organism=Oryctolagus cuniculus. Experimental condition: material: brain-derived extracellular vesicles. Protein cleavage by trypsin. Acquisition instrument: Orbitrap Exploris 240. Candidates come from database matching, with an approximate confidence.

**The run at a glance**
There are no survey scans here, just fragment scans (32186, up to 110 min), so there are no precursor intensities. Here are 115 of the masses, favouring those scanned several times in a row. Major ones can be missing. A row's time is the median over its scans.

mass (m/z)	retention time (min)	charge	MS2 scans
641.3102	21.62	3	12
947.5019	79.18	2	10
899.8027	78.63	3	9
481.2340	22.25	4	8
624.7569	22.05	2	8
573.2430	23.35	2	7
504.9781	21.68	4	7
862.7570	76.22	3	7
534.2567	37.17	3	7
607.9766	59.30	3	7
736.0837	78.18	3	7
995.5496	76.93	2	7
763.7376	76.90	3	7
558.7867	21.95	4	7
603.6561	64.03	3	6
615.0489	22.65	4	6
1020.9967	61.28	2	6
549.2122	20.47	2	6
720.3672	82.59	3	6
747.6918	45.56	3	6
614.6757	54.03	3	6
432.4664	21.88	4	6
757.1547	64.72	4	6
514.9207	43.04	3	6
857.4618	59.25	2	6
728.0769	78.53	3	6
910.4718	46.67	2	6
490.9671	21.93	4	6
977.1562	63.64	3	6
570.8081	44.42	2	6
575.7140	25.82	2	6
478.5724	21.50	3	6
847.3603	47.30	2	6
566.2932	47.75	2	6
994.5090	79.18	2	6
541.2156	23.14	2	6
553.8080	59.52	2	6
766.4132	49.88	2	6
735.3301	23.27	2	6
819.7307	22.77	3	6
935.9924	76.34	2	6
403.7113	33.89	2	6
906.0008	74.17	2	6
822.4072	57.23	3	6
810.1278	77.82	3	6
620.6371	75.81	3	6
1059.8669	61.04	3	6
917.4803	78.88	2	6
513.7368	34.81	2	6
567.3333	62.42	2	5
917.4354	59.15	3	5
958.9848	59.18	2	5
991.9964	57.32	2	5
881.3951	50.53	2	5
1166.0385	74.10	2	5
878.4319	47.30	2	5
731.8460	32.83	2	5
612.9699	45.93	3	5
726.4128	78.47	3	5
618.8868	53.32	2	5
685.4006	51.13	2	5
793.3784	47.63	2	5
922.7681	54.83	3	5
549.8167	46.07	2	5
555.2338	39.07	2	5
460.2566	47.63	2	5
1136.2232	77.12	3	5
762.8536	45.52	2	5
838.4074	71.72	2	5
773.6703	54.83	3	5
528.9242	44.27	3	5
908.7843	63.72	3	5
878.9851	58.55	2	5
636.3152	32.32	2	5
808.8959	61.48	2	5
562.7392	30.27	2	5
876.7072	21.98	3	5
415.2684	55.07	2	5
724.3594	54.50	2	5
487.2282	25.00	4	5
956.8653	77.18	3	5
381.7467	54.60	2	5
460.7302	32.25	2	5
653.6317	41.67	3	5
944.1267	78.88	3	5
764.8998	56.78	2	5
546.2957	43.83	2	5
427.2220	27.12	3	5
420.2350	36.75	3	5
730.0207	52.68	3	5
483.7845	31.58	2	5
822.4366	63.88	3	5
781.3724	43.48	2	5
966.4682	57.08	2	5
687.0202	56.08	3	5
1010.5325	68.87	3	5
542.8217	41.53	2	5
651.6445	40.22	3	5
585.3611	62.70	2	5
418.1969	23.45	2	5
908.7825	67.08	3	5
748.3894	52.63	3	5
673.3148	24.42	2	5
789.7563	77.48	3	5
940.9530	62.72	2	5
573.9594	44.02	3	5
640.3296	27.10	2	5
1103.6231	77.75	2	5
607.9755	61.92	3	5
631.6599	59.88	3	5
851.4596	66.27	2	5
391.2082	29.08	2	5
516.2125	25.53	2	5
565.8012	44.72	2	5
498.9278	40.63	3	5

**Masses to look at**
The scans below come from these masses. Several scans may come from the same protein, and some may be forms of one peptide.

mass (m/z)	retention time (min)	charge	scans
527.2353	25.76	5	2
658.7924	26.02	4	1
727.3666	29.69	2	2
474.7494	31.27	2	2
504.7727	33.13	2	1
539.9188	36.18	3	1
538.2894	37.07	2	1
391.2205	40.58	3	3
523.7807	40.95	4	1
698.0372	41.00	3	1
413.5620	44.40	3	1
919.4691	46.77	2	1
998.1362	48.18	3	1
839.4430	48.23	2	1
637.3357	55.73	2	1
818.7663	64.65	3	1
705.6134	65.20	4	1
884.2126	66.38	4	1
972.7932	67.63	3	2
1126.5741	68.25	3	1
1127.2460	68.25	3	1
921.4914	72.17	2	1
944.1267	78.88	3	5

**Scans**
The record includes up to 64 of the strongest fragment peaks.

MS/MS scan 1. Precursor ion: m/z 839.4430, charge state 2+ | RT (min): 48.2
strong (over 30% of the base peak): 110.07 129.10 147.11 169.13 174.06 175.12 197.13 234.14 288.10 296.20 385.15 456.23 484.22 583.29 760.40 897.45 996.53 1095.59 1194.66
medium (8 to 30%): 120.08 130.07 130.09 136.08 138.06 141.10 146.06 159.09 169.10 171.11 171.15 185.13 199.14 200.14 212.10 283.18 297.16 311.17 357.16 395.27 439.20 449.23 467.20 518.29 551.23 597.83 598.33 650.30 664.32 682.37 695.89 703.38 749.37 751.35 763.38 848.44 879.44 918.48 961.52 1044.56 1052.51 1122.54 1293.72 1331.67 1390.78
Top candidate: (+42.01)-MNPVVVVHGGGAGNISK [99%]
Identified fragments: imm(H) (110.07) | y1-H2O (129.10) | y1-NH3 (130.09) | a1 (146.06) | y1 (147.11) | internal PV-CO (169.13) | internal VV-CO (171.15) | b1 (174.06) | internal PV (197.13) | internal VV (199.14) | internal NP (212.10) | y2 (234.14) | b2 (288.10) | internal PVV (296.20) | internal NPV (311.17) | a3 (357.16) | b3 (385.15) | internal PVVV (395.27) | y10²⁺ (449.23) | a4 (456.23) | b4-NH3 (467.20) | b4 (484.22) | y5 (518.29) | b5 (583.29) | y13²⁺ (597.83) | b6 (682.37) | y15²⁺ (695.89) | y8 (703.38) | y9 (760.40) | y10-H2O (879.44) | y10 (897.45) | y11 (996.53) | y12 (1095.59) | y13 (1194.66) | y14 (1293.72) | b14 (1331.67) | y15 (1390.78)

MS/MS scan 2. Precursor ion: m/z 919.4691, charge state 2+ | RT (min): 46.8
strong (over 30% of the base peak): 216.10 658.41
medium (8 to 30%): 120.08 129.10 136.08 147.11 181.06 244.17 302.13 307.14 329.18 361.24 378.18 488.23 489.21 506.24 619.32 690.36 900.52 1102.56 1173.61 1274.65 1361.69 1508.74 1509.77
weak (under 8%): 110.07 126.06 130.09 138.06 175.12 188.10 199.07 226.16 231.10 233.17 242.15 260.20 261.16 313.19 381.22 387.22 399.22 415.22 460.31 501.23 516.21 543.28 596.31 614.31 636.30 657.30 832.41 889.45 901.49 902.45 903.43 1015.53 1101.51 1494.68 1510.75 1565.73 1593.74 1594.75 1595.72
Top candidate: no confident match

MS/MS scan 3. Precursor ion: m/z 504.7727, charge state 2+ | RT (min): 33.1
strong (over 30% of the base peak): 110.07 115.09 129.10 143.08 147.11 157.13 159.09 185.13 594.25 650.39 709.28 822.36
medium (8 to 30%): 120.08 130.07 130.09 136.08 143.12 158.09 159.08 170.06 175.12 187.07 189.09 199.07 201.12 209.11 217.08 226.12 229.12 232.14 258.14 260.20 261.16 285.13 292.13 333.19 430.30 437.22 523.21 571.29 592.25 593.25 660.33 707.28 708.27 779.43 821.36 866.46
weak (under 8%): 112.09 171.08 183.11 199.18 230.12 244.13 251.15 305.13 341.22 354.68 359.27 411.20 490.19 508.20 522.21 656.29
Top candidate: AASEGYAVLK [99%]
Identified fragments: a2 (115.09) | y1-H2O (129.10) | y1-NH3 (130.09) | imm(Y) (136.08) | b2 (143.08) | y1 (147.11) | b3 (230.12) | y2 (260.20) | internal GYA (292.13) | y3 (359.27) | y4 (430.30) | y6 (650.39) | y7 (779.43) | y8 (866.46)

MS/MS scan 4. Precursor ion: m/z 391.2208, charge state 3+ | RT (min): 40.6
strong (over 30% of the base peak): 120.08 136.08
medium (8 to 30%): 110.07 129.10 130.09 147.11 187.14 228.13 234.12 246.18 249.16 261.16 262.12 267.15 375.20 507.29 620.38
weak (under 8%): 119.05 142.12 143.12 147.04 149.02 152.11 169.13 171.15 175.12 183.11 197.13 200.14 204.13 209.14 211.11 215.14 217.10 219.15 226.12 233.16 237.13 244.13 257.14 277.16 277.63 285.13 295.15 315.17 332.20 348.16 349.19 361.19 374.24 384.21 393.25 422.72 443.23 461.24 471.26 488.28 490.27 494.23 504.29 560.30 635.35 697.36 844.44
Top candidate: LTLFHVEQGK [99%]
Identified fragments: imm(H) (110.07) | imm(F) (120.08) | y1-H2O (129.10) | y1-NH3 (130.09) | y1 (147.11) | a2 (187.14) | b2-H2O (197.13) | y2 (204.13) | b2 (215.14) | y3-NH3 (315.17) | y3 (332.20) | y6²⁺ (349.19) | y7²⁺ (422.72) | y4-H2O (443.23) | y4 (461.24) | internal HVEQ (494.23) | y5 (560.30) | y6 (697.36) | y7 (844.44)

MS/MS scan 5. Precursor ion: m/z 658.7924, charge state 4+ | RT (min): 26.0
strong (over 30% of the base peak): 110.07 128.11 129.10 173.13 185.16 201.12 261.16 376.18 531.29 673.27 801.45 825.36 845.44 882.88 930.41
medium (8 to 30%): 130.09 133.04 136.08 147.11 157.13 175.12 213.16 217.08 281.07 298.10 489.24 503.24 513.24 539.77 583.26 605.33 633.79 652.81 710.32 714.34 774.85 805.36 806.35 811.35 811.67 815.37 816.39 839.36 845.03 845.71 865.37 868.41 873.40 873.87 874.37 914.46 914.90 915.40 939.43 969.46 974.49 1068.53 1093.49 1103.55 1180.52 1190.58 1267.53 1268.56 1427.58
Top candidate: VTSGVRPGC(+57.02)PGHC(+57.02)SSYGSIC(+57.02)HN(+0.98)GGK [99%]
Identified fragments: imm(H) (110.07) | y1-H2O (129.10) | y1-NH3 (130.09) | imm(C(cam)) (133.04) | imm(Y) (136.08) | y1 (147.11) | a2 (173.13) | b2 (201.12) | y3 (261.16) | y4 (376.18) | y5 (513.24) | y6 (673.27) | y23³⁺ (811.35) | y24³⁺ (845.03) | y8 (873.40) | b9 (914.46) | b18-H2O²⁺ (914.90) | b18-NH3²⁺ (915.40) | y9 (930.41) | b11 (1068.53) | y10 (1093.49) | y11 (1180.52) | y12 (1267.53) | y13 (1427.58)

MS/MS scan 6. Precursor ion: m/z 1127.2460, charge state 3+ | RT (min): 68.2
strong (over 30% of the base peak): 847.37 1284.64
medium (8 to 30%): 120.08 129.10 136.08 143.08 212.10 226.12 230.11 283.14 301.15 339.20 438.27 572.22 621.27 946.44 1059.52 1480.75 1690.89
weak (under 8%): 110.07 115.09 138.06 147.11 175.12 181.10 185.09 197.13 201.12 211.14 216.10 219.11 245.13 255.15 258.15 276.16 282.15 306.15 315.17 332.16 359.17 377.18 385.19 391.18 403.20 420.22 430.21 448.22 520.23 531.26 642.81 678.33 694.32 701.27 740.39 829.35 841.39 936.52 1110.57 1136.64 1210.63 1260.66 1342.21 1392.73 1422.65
Top candidate: AASAFFTYVSLSQEGKPLPVPQLVPETEDEK selected as M+2 [99%]
Identified fragments: a2 (115.09) | imm(F) (120.08) | y1-H2O (129.10) | imm(Y) (136.08) | b2 (143.08) | y1 (147.11) | internal PV (197.13) | internal SL (201.12) | internal PL (211.14) | b3-H2O (212.10) | internal SQ (216.10) | internal AF (219.11) | internal PQ (226.12) | b3 (230.11) | y2-H2O (258.15) | y2 (276.16) | b4-H2O (283.14) | b4 (301.15) | internal SAF (306.15) | internal EGK (315.17) | internal PQL (339.20) | internal ASAF (377.18) | y3 (391.18) | a5 (420.22) | b5-H2O (430.21) | internal VPQL (438.27) | b5 (448.22) | y4 (520.23) | internal PETED (572.22) | y5 (621.27) | y11²⁺ (642.81) | b7-H2O (678.33) | y7-H2O (829.35) | b8-H2O (841.39) | y7 (847.37) | y8 (946.44) | y9 (1059.52) | y20²⁺ (1110.57) | y22²⁺ (1210.63) | y11 (1284.64) | y13 (1480.75) | y15 (1690.89)

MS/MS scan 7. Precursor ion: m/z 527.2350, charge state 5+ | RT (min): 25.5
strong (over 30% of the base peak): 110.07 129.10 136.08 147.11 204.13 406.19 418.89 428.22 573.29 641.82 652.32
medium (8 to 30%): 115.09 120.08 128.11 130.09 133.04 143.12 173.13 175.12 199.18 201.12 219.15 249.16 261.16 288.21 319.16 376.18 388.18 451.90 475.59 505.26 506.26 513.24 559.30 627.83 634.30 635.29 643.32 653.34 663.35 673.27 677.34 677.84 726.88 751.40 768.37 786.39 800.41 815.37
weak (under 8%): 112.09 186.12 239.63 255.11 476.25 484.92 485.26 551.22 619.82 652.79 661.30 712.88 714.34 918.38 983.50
Same neutral mass as scan 5, in a different charge state and at about the same time. Shared peaks include that scan's b2, y1, y3, y4, y5 and y6.
Top candidate: VTSGVRPGC(+57.02)PGHC(+57.02)SSYGSIC(+57.02)HN(+0.98)GGK [90%]
Identified fragments: imm(H) (110.07) | imm(R-NH3) (112.09) | y1-H2O (129.10) | y1-NH3 (130.09) | imm(C(cam)) (133.04) | imm(Y) (136.08) | y1 (147.11) | a2 (173.13) | y2-H2O (186.12) | b2 (201.12) | y2 (204.13) | y3 (261.16) | y4 (376.18) | b10²⁺ (506.26) | y5 (513.24) | y6 (673.27)

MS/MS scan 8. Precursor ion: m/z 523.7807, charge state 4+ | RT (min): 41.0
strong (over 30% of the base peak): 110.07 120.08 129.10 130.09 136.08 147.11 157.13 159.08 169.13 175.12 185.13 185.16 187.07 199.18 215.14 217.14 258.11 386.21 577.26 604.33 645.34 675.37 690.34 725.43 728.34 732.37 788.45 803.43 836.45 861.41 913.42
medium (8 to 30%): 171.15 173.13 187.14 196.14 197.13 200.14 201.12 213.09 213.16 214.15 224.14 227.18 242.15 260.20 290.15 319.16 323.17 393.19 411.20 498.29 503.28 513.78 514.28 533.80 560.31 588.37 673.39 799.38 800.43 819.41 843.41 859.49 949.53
Top candidate: IMRPDDANIAGNVHGGTILK [99%]
Identified fragments: imm(H) (110.07) | y1-H2O (129.10) | y1-NH3 (130.09) | y1 (147.11) | y3²⁺ (187.14) | a2 (217.14) | internal IAG (242.15) | y2 (260.20) | b4 (498.29) | y11²⁺ (533.80) | y6 (588.37) | y7 (725.43) | b6 (728.34) | b7 (799.38) | b8 (913.42)

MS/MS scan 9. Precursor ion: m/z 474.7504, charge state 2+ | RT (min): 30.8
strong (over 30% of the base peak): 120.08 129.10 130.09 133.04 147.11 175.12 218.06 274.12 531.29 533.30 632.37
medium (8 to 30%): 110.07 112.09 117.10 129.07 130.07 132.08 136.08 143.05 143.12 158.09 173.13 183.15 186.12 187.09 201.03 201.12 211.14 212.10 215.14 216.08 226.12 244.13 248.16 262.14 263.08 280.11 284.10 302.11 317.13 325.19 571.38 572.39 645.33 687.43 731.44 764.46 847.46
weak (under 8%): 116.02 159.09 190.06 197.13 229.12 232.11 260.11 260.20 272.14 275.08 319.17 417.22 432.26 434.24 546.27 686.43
Top candidate: GC(+57.02)VVTISGR [99%]
Identified fragments: imm(R-NH3) (112.09) | imm(C(cam)) (133.04) | y1-NH3 (158.09) | y1 (175.12) | a2 (190.06) | b2 (218.06) | b3 (317.13) | y3 (319.17) | y4 (432.26) | y5 (533.30) | y6 (632.37) | y7 (731.44)

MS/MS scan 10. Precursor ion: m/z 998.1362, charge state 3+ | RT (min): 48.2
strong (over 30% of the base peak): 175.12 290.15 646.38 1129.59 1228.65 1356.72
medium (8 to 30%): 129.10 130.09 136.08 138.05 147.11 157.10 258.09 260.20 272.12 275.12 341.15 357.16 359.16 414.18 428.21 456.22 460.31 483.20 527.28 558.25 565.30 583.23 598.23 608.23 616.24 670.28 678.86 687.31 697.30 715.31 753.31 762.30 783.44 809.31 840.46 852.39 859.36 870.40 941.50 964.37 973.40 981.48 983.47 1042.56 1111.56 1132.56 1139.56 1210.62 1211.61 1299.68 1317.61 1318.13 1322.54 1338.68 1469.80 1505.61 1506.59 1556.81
Top candidate: VGDSPC(+57.02)VGSGGYADNSIGAVSTTGHGESILK [99%]
Identified fragments: a2 (129.10) | y1-NH3 (130.09) | imm(Y) (136.08) | y1 (147.11) | b2 (157.10) | internal PC(+57.02) (258.09) | y2 (260.20) | b3 (272.12) | b4-H2O (341.15) | internal PC(+57.02)V (357.16) | b4 (359.16) | internal PC(+57.02)VG (414.18) | a5 (428.21) | b5 (456.22) | y4 (460.31) | y11²⁺ (565.30) | b6-H2O (598.23) | b6 (616.24) | y6 (646.38) | y14²⁺ (678.86) | a7 (687.31) | b7-H2O (697.30) | b7 (715.31) | y7 (783.44) | y8 (840.46) | b9 (859.36) | y9 (941.50) | b11 (973.40) | y10 (1042.56) | y11-H2O (1111.56) | y11 (1129.59) | y24²⁺ (1139.56) | y12 (1228.65) | y13 (1299.68) | y27²⁺ (1317.61) | b14 (1322.54) | y14 (1356.72) | y15 (1469.80) | b16-H2O (1505.61) | b16-NH3 (1506.59) | y16 (1556.81)

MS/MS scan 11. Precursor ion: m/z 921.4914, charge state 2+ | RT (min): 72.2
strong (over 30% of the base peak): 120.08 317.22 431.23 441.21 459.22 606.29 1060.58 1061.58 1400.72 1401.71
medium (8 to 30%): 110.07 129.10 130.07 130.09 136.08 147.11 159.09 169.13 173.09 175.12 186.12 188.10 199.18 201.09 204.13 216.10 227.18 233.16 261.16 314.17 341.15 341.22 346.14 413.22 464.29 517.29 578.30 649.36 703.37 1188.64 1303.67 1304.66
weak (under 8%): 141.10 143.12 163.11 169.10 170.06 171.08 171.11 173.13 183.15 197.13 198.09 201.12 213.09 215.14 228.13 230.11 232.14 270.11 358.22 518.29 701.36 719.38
Top candidate: LLNTPDGAPFIWWVGR [99%]
Identified fragments: imm(F) (120.08) | imm(W) (159.09) | y1 (175.12) | a2 (199.18) | b2 (227.18) | y2 (232.14) | internal PDG (270.11) | internal PDGA (341.15) | b3 (341.22) | internal PFI (358.22) | y4 (517.29) | y5 (703.37) | y8 (1060.58) | y8 13C (1061.58) | y10 (1188.64) | y11 (1303.67) | y12 (1400.72) | y12 13C (1401.71)

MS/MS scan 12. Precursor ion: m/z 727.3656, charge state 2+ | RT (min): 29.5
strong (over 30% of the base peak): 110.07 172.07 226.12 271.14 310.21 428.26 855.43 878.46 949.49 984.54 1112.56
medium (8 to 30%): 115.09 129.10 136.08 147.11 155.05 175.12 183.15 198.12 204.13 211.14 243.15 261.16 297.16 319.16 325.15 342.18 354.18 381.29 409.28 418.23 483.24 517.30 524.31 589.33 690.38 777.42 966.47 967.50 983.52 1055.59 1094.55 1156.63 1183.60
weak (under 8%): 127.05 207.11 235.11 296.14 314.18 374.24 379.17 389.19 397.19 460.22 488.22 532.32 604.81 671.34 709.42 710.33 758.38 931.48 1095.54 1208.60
Top candidate: GNVAYATSTGGTINK [99%]
Identified fragments: y1-H2O (129.10) | imm(Y) (136.08) | y1 (147.11) | b2-NH3 (155.05) | b2 (172.07) | a3 (243.15) | y2 (261.16) | b3 (271.14) | a4 (314.18) | b4-NH3 (325.15) | b4 (342.18) | y3 (374.24) | b5-NH3 (488.22) | y6 (589.33) | y7 (690.38) | y8 (777.42) | y9 (878.46) | y10-H2O (931.48) | y10 (949.49) | y11-H2O (1094.55) | y11-NH3 (1095.54) | y11 (1112.56) | y12 (1183.60)

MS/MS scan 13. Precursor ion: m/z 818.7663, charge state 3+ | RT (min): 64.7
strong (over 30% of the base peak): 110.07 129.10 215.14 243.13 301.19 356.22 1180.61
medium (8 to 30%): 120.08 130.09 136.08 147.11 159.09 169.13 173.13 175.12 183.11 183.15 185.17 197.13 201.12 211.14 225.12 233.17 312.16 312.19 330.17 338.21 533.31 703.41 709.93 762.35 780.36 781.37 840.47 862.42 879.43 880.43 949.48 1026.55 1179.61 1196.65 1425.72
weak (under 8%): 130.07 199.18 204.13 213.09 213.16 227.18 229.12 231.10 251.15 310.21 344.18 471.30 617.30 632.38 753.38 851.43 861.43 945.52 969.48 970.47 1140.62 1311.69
Top candidate: VTEILTGSNLNDGLWHAVSISAR selected as M+1 [99%]
Identified fragments: imm(H) (110.07) | imm(W) (159.09) | a2 (173.13) | y1 (175.12) | b2-H2O (183.11) | b2 (201.12) | b3-H2O (312.16) | b3 (330.17) | internal EIL-H2O (338.21) | internal TEI (344.18) | internal EIL (356.22) | y5 (533.31) | y6 (632.38) | y7 (703.41) | y8 (840.47) | y18²⁺ (949.48) | y9 (1026.55) | y11 (1196.65) | y12 (1311.69) | y13 (1425.72)

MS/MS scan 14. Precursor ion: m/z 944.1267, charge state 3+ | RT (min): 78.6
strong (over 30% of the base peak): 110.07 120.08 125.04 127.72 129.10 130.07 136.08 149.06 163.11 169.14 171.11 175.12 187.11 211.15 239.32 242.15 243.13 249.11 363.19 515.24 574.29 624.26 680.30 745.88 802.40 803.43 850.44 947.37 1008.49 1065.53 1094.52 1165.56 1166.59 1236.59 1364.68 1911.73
Top candidate: DLEEHIISAGLADMVAAAETITTDSEK [90%]
Identified fragments: imm(H) (110.07) | y1-H2O (129.10) | y2-NH3²⁺ (130.07) | internal AGL (242.15) | y3 (363.19) | b5 (624.26) | y6 (680.30) | b7 (850.44) | b9 (1008.49) | b10 (1065.53) | y10 (1094.52) | y11 (1165.56) | y12 (1236.59) | b13 (1364.68)

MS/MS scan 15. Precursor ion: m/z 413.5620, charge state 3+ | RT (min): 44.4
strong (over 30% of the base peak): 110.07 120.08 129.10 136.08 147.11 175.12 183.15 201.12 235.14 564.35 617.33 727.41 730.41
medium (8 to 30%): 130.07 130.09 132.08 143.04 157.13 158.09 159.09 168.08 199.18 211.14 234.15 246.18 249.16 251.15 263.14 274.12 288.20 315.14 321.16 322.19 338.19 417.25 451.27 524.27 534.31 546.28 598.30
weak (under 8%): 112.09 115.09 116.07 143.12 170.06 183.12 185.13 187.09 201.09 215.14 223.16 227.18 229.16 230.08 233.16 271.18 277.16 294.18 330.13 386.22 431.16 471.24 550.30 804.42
Top candidate: LALHLNLDDSK [90%]
Identified fragments: imm(H) (110.07) | y1-H2O (129.10) | y1-NH3 (130.09) | y1 (147.11) | a2 (157.13) | b2 (185.13) | y2 (234.15) | y8²⁺ (471.24) | y7 (804.42)

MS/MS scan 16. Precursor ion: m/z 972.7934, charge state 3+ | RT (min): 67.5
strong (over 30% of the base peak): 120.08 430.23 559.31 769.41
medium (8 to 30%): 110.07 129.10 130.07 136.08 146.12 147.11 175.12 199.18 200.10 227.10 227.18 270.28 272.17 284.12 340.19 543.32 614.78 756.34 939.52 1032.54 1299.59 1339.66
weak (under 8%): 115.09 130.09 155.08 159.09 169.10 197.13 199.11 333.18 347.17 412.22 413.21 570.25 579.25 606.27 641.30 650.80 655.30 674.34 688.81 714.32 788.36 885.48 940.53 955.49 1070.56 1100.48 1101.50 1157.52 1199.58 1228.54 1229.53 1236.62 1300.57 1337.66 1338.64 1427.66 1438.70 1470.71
Top candidate: TPHC(+57.02)FLTDQGAAQFAAEMGIPEIPGEK selected as M+1 [98%]
Identified fragments: imm(H) (110.07) | imm(F) (120.08) | y1-H2O (129.10) | y1-NH3 (130.09) | y1 (147.11) | internal PG (155.08) | b2 (199.11) | internal AQ (200.10) | internal PE (227.10) | internal PGE (284.12) | y3 (333.18) | internal IPE (340.19) | internal AQF (347.17) | y4-H2O (412.22) | y4-NH3 (413.21) | y4 (430.23) | y5 (543.32) | b10-H2O²⁺ (570.25) | b10²⁺ (579.25) | b11-NH3²⁺ (606.27) | b11²⁺ (614.78) | b12-H2O²⁺ (641.30) | internal PHC(+57.02)FL (655.30) | b13²⁺ (714.32) | b6 (756.34) | y7 (769.41) | y9 (939.52) | y10 (1070.56) | b9 (1100.48) | b10 (1157.52) | y11 (1199.58) | b11 (1228.54) | b12 (1299.59) | b13 (1427.66) | y14-H2O (1470.71)

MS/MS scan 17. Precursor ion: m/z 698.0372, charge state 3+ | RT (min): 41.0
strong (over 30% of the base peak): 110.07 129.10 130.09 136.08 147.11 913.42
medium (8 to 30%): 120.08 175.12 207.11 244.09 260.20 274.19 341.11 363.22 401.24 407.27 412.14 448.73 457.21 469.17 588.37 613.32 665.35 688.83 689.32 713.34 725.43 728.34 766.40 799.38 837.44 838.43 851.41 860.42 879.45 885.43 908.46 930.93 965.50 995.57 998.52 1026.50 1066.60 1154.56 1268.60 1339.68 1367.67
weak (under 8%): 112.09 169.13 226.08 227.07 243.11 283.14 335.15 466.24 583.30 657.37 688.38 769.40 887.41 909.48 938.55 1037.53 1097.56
The same neutral mass as scan 8, in a different charge state and at about the same time. Recurring here: that scan's b6, b7, b8, y1, y2, y6 and y7.
Top candidate: IMRPDDANIAGNVHGGTILK [99%]
Identified fragments: imm(H) (110.07) | imm(R-NH3) (112.09) | y1-H2O (129.10) | y1-NH3 (130.09) | y1 (147.11) | internal AGN (243.11) | y2 (260.20) | y7²⁺ (363.22) | b3 (401.24) | b8²⁺ (457.21) | y6 (588.37) | b5 (613.32) | y7 (725.43) | b6 (728.34) | b7 (799.38) | y17-H2O²⁺ (837.44) | b17-H2O²⁺ (851.41) | b17²⁺ (860.42) | b8 (913.42) | y9 (938.55) | y10 (995.57) | b9 (1026.50) | y11 (1066.60) | b11 (1154.56) | b12 (1268.60) | a13 (1339.68) | b13 (1367.67)

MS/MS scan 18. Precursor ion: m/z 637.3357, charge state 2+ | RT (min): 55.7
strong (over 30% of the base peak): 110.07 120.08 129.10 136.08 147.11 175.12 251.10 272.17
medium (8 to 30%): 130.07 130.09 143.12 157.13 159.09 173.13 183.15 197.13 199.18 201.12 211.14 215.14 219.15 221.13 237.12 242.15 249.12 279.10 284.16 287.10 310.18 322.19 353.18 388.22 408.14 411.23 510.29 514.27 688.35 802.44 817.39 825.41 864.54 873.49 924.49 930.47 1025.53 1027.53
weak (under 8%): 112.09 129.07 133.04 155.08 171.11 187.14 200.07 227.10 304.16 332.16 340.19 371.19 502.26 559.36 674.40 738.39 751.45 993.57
Top candidate: FVPLEWNPSGK [99%]
Identified fragments: imm(F) (120.08) | y1-H2O (129.10) | y1-NH3 (130.09) | y1 (147.11) | imm(W) (159.09) | a2 (219.15) | internal PLE (340.19) | y4-NH3 (371.19) | y4 (388.22) | y5 (502.26) | y9²⁺ (514.27) | y6 (688.35) | y7 (817.39) | y8 (930.47) | y9 (1027.53)

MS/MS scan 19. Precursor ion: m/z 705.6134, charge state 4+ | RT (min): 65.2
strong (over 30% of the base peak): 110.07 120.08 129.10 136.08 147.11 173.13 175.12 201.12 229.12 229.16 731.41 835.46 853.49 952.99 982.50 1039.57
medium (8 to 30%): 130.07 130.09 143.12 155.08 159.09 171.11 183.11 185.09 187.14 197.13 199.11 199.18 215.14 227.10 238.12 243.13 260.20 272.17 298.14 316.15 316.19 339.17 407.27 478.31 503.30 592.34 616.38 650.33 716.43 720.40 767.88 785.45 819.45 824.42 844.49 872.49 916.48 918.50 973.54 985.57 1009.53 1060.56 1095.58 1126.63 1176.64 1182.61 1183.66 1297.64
Top candidate: LSSSAPSATLGSLLDDQHWHSVLIER [90%]
Identified fragments: imm(H) (110.07) | imm(W) (159.09) | a2 (173.13) | y1 (175.12) | b2-H2O (183.11) | b2 (201.12) | y6 (716.43) | y12²⁺ (767.88) | y13²⁺ (824.42) | y7 (853.49) | y16²⁺ (952.99) | y17²⁺ (1009.53) | y8 (1039.57) | y19²⁺ (1095.58) | y9 (1176.64)

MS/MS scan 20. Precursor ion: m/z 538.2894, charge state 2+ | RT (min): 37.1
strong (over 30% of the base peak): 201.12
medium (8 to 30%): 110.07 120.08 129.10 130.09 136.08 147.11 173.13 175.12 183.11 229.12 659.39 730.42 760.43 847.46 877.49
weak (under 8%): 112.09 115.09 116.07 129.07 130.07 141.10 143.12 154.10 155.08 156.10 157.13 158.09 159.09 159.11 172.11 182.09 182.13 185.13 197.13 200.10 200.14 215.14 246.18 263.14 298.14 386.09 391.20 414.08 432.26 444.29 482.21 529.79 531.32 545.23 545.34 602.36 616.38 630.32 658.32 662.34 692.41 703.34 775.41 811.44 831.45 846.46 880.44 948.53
Top candidate: DLSTGAVSAVR [99%]
Identified fragments: imm(R-NH3) (112.09) | y1-NH3 (158.09) | y1 (175.12) | a2 (201.12) | b2 (229.12) | b3-H2O (298.14) | y4 (432.26) | y5 (531.32) | y6 (602.36) | y7 (659.39) | y8 (760.43) | y9 (847.46)
Likely also present: QAFNATAVVR, charge 2, m/z 538.80; its peaks: b2 (200.10) | y4 (444.29) | y5 (545.34) | y6 (616.38) | y7 (730.42) | y8 (877.49) | y9 (948.53)

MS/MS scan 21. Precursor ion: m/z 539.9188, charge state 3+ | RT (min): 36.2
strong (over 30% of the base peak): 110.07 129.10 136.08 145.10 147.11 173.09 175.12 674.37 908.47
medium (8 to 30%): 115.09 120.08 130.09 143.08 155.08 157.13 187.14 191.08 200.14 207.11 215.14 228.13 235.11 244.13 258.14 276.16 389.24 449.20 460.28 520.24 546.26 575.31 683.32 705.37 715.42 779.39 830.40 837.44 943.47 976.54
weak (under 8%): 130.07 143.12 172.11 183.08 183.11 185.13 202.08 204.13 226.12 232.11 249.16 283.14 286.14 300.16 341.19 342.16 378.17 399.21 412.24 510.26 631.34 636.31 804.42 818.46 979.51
Top candidate: SMQGDGVLFHGEGQR [90%]
Identified fragments: imm(H) (110.07) | imm(F) (120.08) | y1 (175.12) | a2 (191.08) | y6²⁺ (342.16) | y5 (546.26) | y12²⁺ (636.31) | y6 (683.32) | y7 (830.40) | y8 (943.47)

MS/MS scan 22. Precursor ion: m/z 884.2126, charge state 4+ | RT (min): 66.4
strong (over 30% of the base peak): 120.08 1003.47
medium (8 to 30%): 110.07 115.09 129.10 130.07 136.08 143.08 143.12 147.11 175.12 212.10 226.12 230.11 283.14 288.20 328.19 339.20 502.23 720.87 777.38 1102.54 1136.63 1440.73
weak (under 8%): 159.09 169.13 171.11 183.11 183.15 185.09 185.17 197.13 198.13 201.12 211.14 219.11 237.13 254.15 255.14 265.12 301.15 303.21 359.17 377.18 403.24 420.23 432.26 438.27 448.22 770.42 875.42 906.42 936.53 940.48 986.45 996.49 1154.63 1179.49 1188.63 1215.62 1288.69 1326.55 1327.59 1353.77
Top candidate: AASAFFTYVSLSQEGKPLPVPQLVPETEDEKR [90%]
Identified fragments: a2 (115.09) | imm(F) (120.08) | imm(Y) (136.08) | b2 (143.08) | internal PV-CO (169.13) | y1 (175.12) | internal SL-H2O (183.11) | internal PL-CO (183.15) | internal PV (197.13) | internal PQ-CO (198.13) | internal SL (201.12) | internal PL (211.14) | b3-H2O (212.10) | internal AF (219.11) | internal PQ (226.12) | b3 (230.11) | internal TY-CO (237.13) | internal TY (265.12) | b4-H2O (283.14) | b4 (301.15) | y2 (303.21) | internal PQL (339.20) | internal ASAF (377.18) | a5 (420.23) | y3 (432.26) | internal VPQL (438.27) | b5 (448.22) | y8²⁺ (502.23) | y12²⁺ (720.87) | y6 (777.38) | y7 (906.42) | b18-H2O²⁺ (940.48) | y8-NH3 (986.45) | y8 (1003.47) | y9 (1102.54) | y21²⁺ (1188.63) | y10 (1215.62) | y23²⁺ (1288.69) | y12 (1440.73)

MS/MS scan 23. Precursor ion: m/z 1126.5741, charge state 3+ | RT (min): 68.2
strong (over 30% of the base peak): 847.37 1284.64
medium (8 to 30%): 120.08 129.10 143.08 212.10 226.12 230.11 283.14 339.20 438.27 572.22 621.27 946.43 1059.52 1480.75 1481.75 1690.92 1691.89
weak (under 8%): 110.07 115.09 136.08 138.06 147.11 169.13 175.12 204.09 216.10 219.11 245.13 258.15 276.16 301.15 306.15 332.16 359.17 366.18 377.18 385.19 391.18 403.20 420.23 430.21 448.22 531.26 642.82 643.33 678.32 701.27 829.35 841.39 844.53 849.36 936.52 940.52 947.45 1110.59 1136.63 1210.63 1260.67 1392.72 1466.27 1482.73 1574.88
Against scan 22, the neutral mass is about 156.12 Da lighter. The peaks in common include scan 22's b2, b3, b4 and b5. Moved by the same mass: that scan's y6 to 621.27 (y5 here), y8 to 847.37 (y7 here), y9 to 946.43 (y8 here), y10 to 1059.52 (y9 here), y12 to 1284.64 (y11 here).
Top candidate: AASAFFTYVSLSQEGKPLPVPQLVPETEDEK [99%]
Identified fragments: a2 (115.09) | imm(F) (120.08) | y1-H2O (129.10) | imm(Y) (136.08) | b2 (143.08) | y1 (147.11) | b3-H2O (212.10) | internal SQ (216.10) | internal AF (219.11) | internal PQ (226.12) | b3 (230.11) | y2-H2O (258.15) | y2 (276.16) | b4-H2O (283.14) | b4 (301.15) | internal SAF (306.15) | internal PQL (339.20) | internal AFF (366.18) | internal ASAF (377.18) | y3 (391.18) | a5 (420.23) | b5-H2O (430.21) | internal VPQL (438.27) | b5 (448.22) | internal PETED (572.22) | y5 (621.27) | y11²⁺ (642.82) | b7-H2O (678.32) | internal PETEDE (701.27) | y7-H2O (829.35) | b8-H2O (841.39) | y7 (847.37) | y8 (946.43) | y9 (1059.52) | y22²⁺ (1210.63) | y11 (1284.64) | y13 (1480.75) | y13 13C (1481.75)

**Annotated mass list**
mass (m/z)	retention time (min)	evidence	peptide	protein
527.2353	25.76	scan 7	VTSGVRPGC(+57.02)PGHC(+57.02)SSYGSIC(+57.02)HN(+0.98)GGK	CNTNAP5
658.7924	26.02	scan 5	VTSGVRPGC(+57.02)PGHC(+57.02)SSYGSIC(+57.02)HN(+0.98)GGK	CNTNAP5
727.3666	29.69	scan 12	GNVAYATSTGGTINK	ASRGL1
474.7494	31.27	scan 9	GC(+57.02)VVTISGR	ACOT7
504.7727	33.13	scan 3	AASEGYAVLK	ASRGL1
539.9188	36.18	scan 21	SMQGDGVLFHGEGQR	CNTNAP5
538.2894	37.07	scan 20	DLSTGAVSAVR	ASRGL1
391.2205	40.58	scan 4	LTLFHVEQGK	ASRGL1
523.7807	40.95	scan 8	IMRPDDANIAGNVHGGTILK	ACOT7
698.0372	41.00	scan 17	IMRPDDANIAGNVHGGTILK	ACOT7
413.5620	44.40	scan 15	LALHLNLDDSK	CNTNAP5
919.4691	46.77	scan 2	unassigned	-
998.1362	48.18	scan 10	VGDSPC(+57.02)VGSGGYADNSIGAVSTTGHGESILK	ASRGL1
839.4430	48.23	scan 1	(+42.01)-MNPVVVVHGGGAGNISK	ASRGL1
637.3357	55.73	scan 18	FVPLEWNPSGK	CNTNAP5
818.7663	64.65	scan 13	VTEILTGSNLNDGLWHAVSISAR selected as M+1	CNTNAP5
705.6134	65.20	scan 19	LSSSAPSATLGSLLDDQHWHSVLIER	CNTNAP5
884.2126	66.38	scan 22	AASAFFTYVSLSQEGKPLPVPQLVPETEDEKR	ACOT7
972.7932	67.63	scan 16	TPHC(+57.02)FLTDQGAAQFAAEMGIPEIPGEK selected as M+1	ASRGL1
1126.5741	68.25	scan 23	AASAFFTYVSLSQEGKPLPVPQLVPETEDEK	ACOT7
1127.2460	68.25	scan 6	AASAFFTYVSLSQEGKPLPVPQLVPETEDEK selected as M+2	ACOT7
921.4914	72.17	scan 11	LLNTPDGAPFIWWVGR	CNTNAP5
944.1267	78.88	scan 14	DLEEHIISAGLADMVAAAETITTDSEK	CUL5

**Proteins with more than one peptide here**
- Scans 1, 3, 4, 10, 12, 16 and 20: 7 peptides of Isoaspartyl peptidase/L-asparaginase (ASRGL1, G1SPY4). These scans cover residues 1-17, 30-39, 86-96, 112-138, 178-192, 197-227 and 233-242 of its 308 residues.
- Scans 5, 7, 11, 13, 15, 18, 19 and 21: 7 peptides of Contactin associated protein family member 5 (CNTNAP5, G1TBW5). These scans cover residues 126-136, 183-197, 210-220, 223-248, 408-430, 659-674 and 920-944 of its 1278 residues.
- Scans 6, 8, 9, 17, 22 and 23: 4 peptides of Cytosolic acyl coenzyme A thioester hydrolase (ACOT7, U3KNW1). These scans cover residues 52-71, 280-288 and 318-349 of its 373 residues.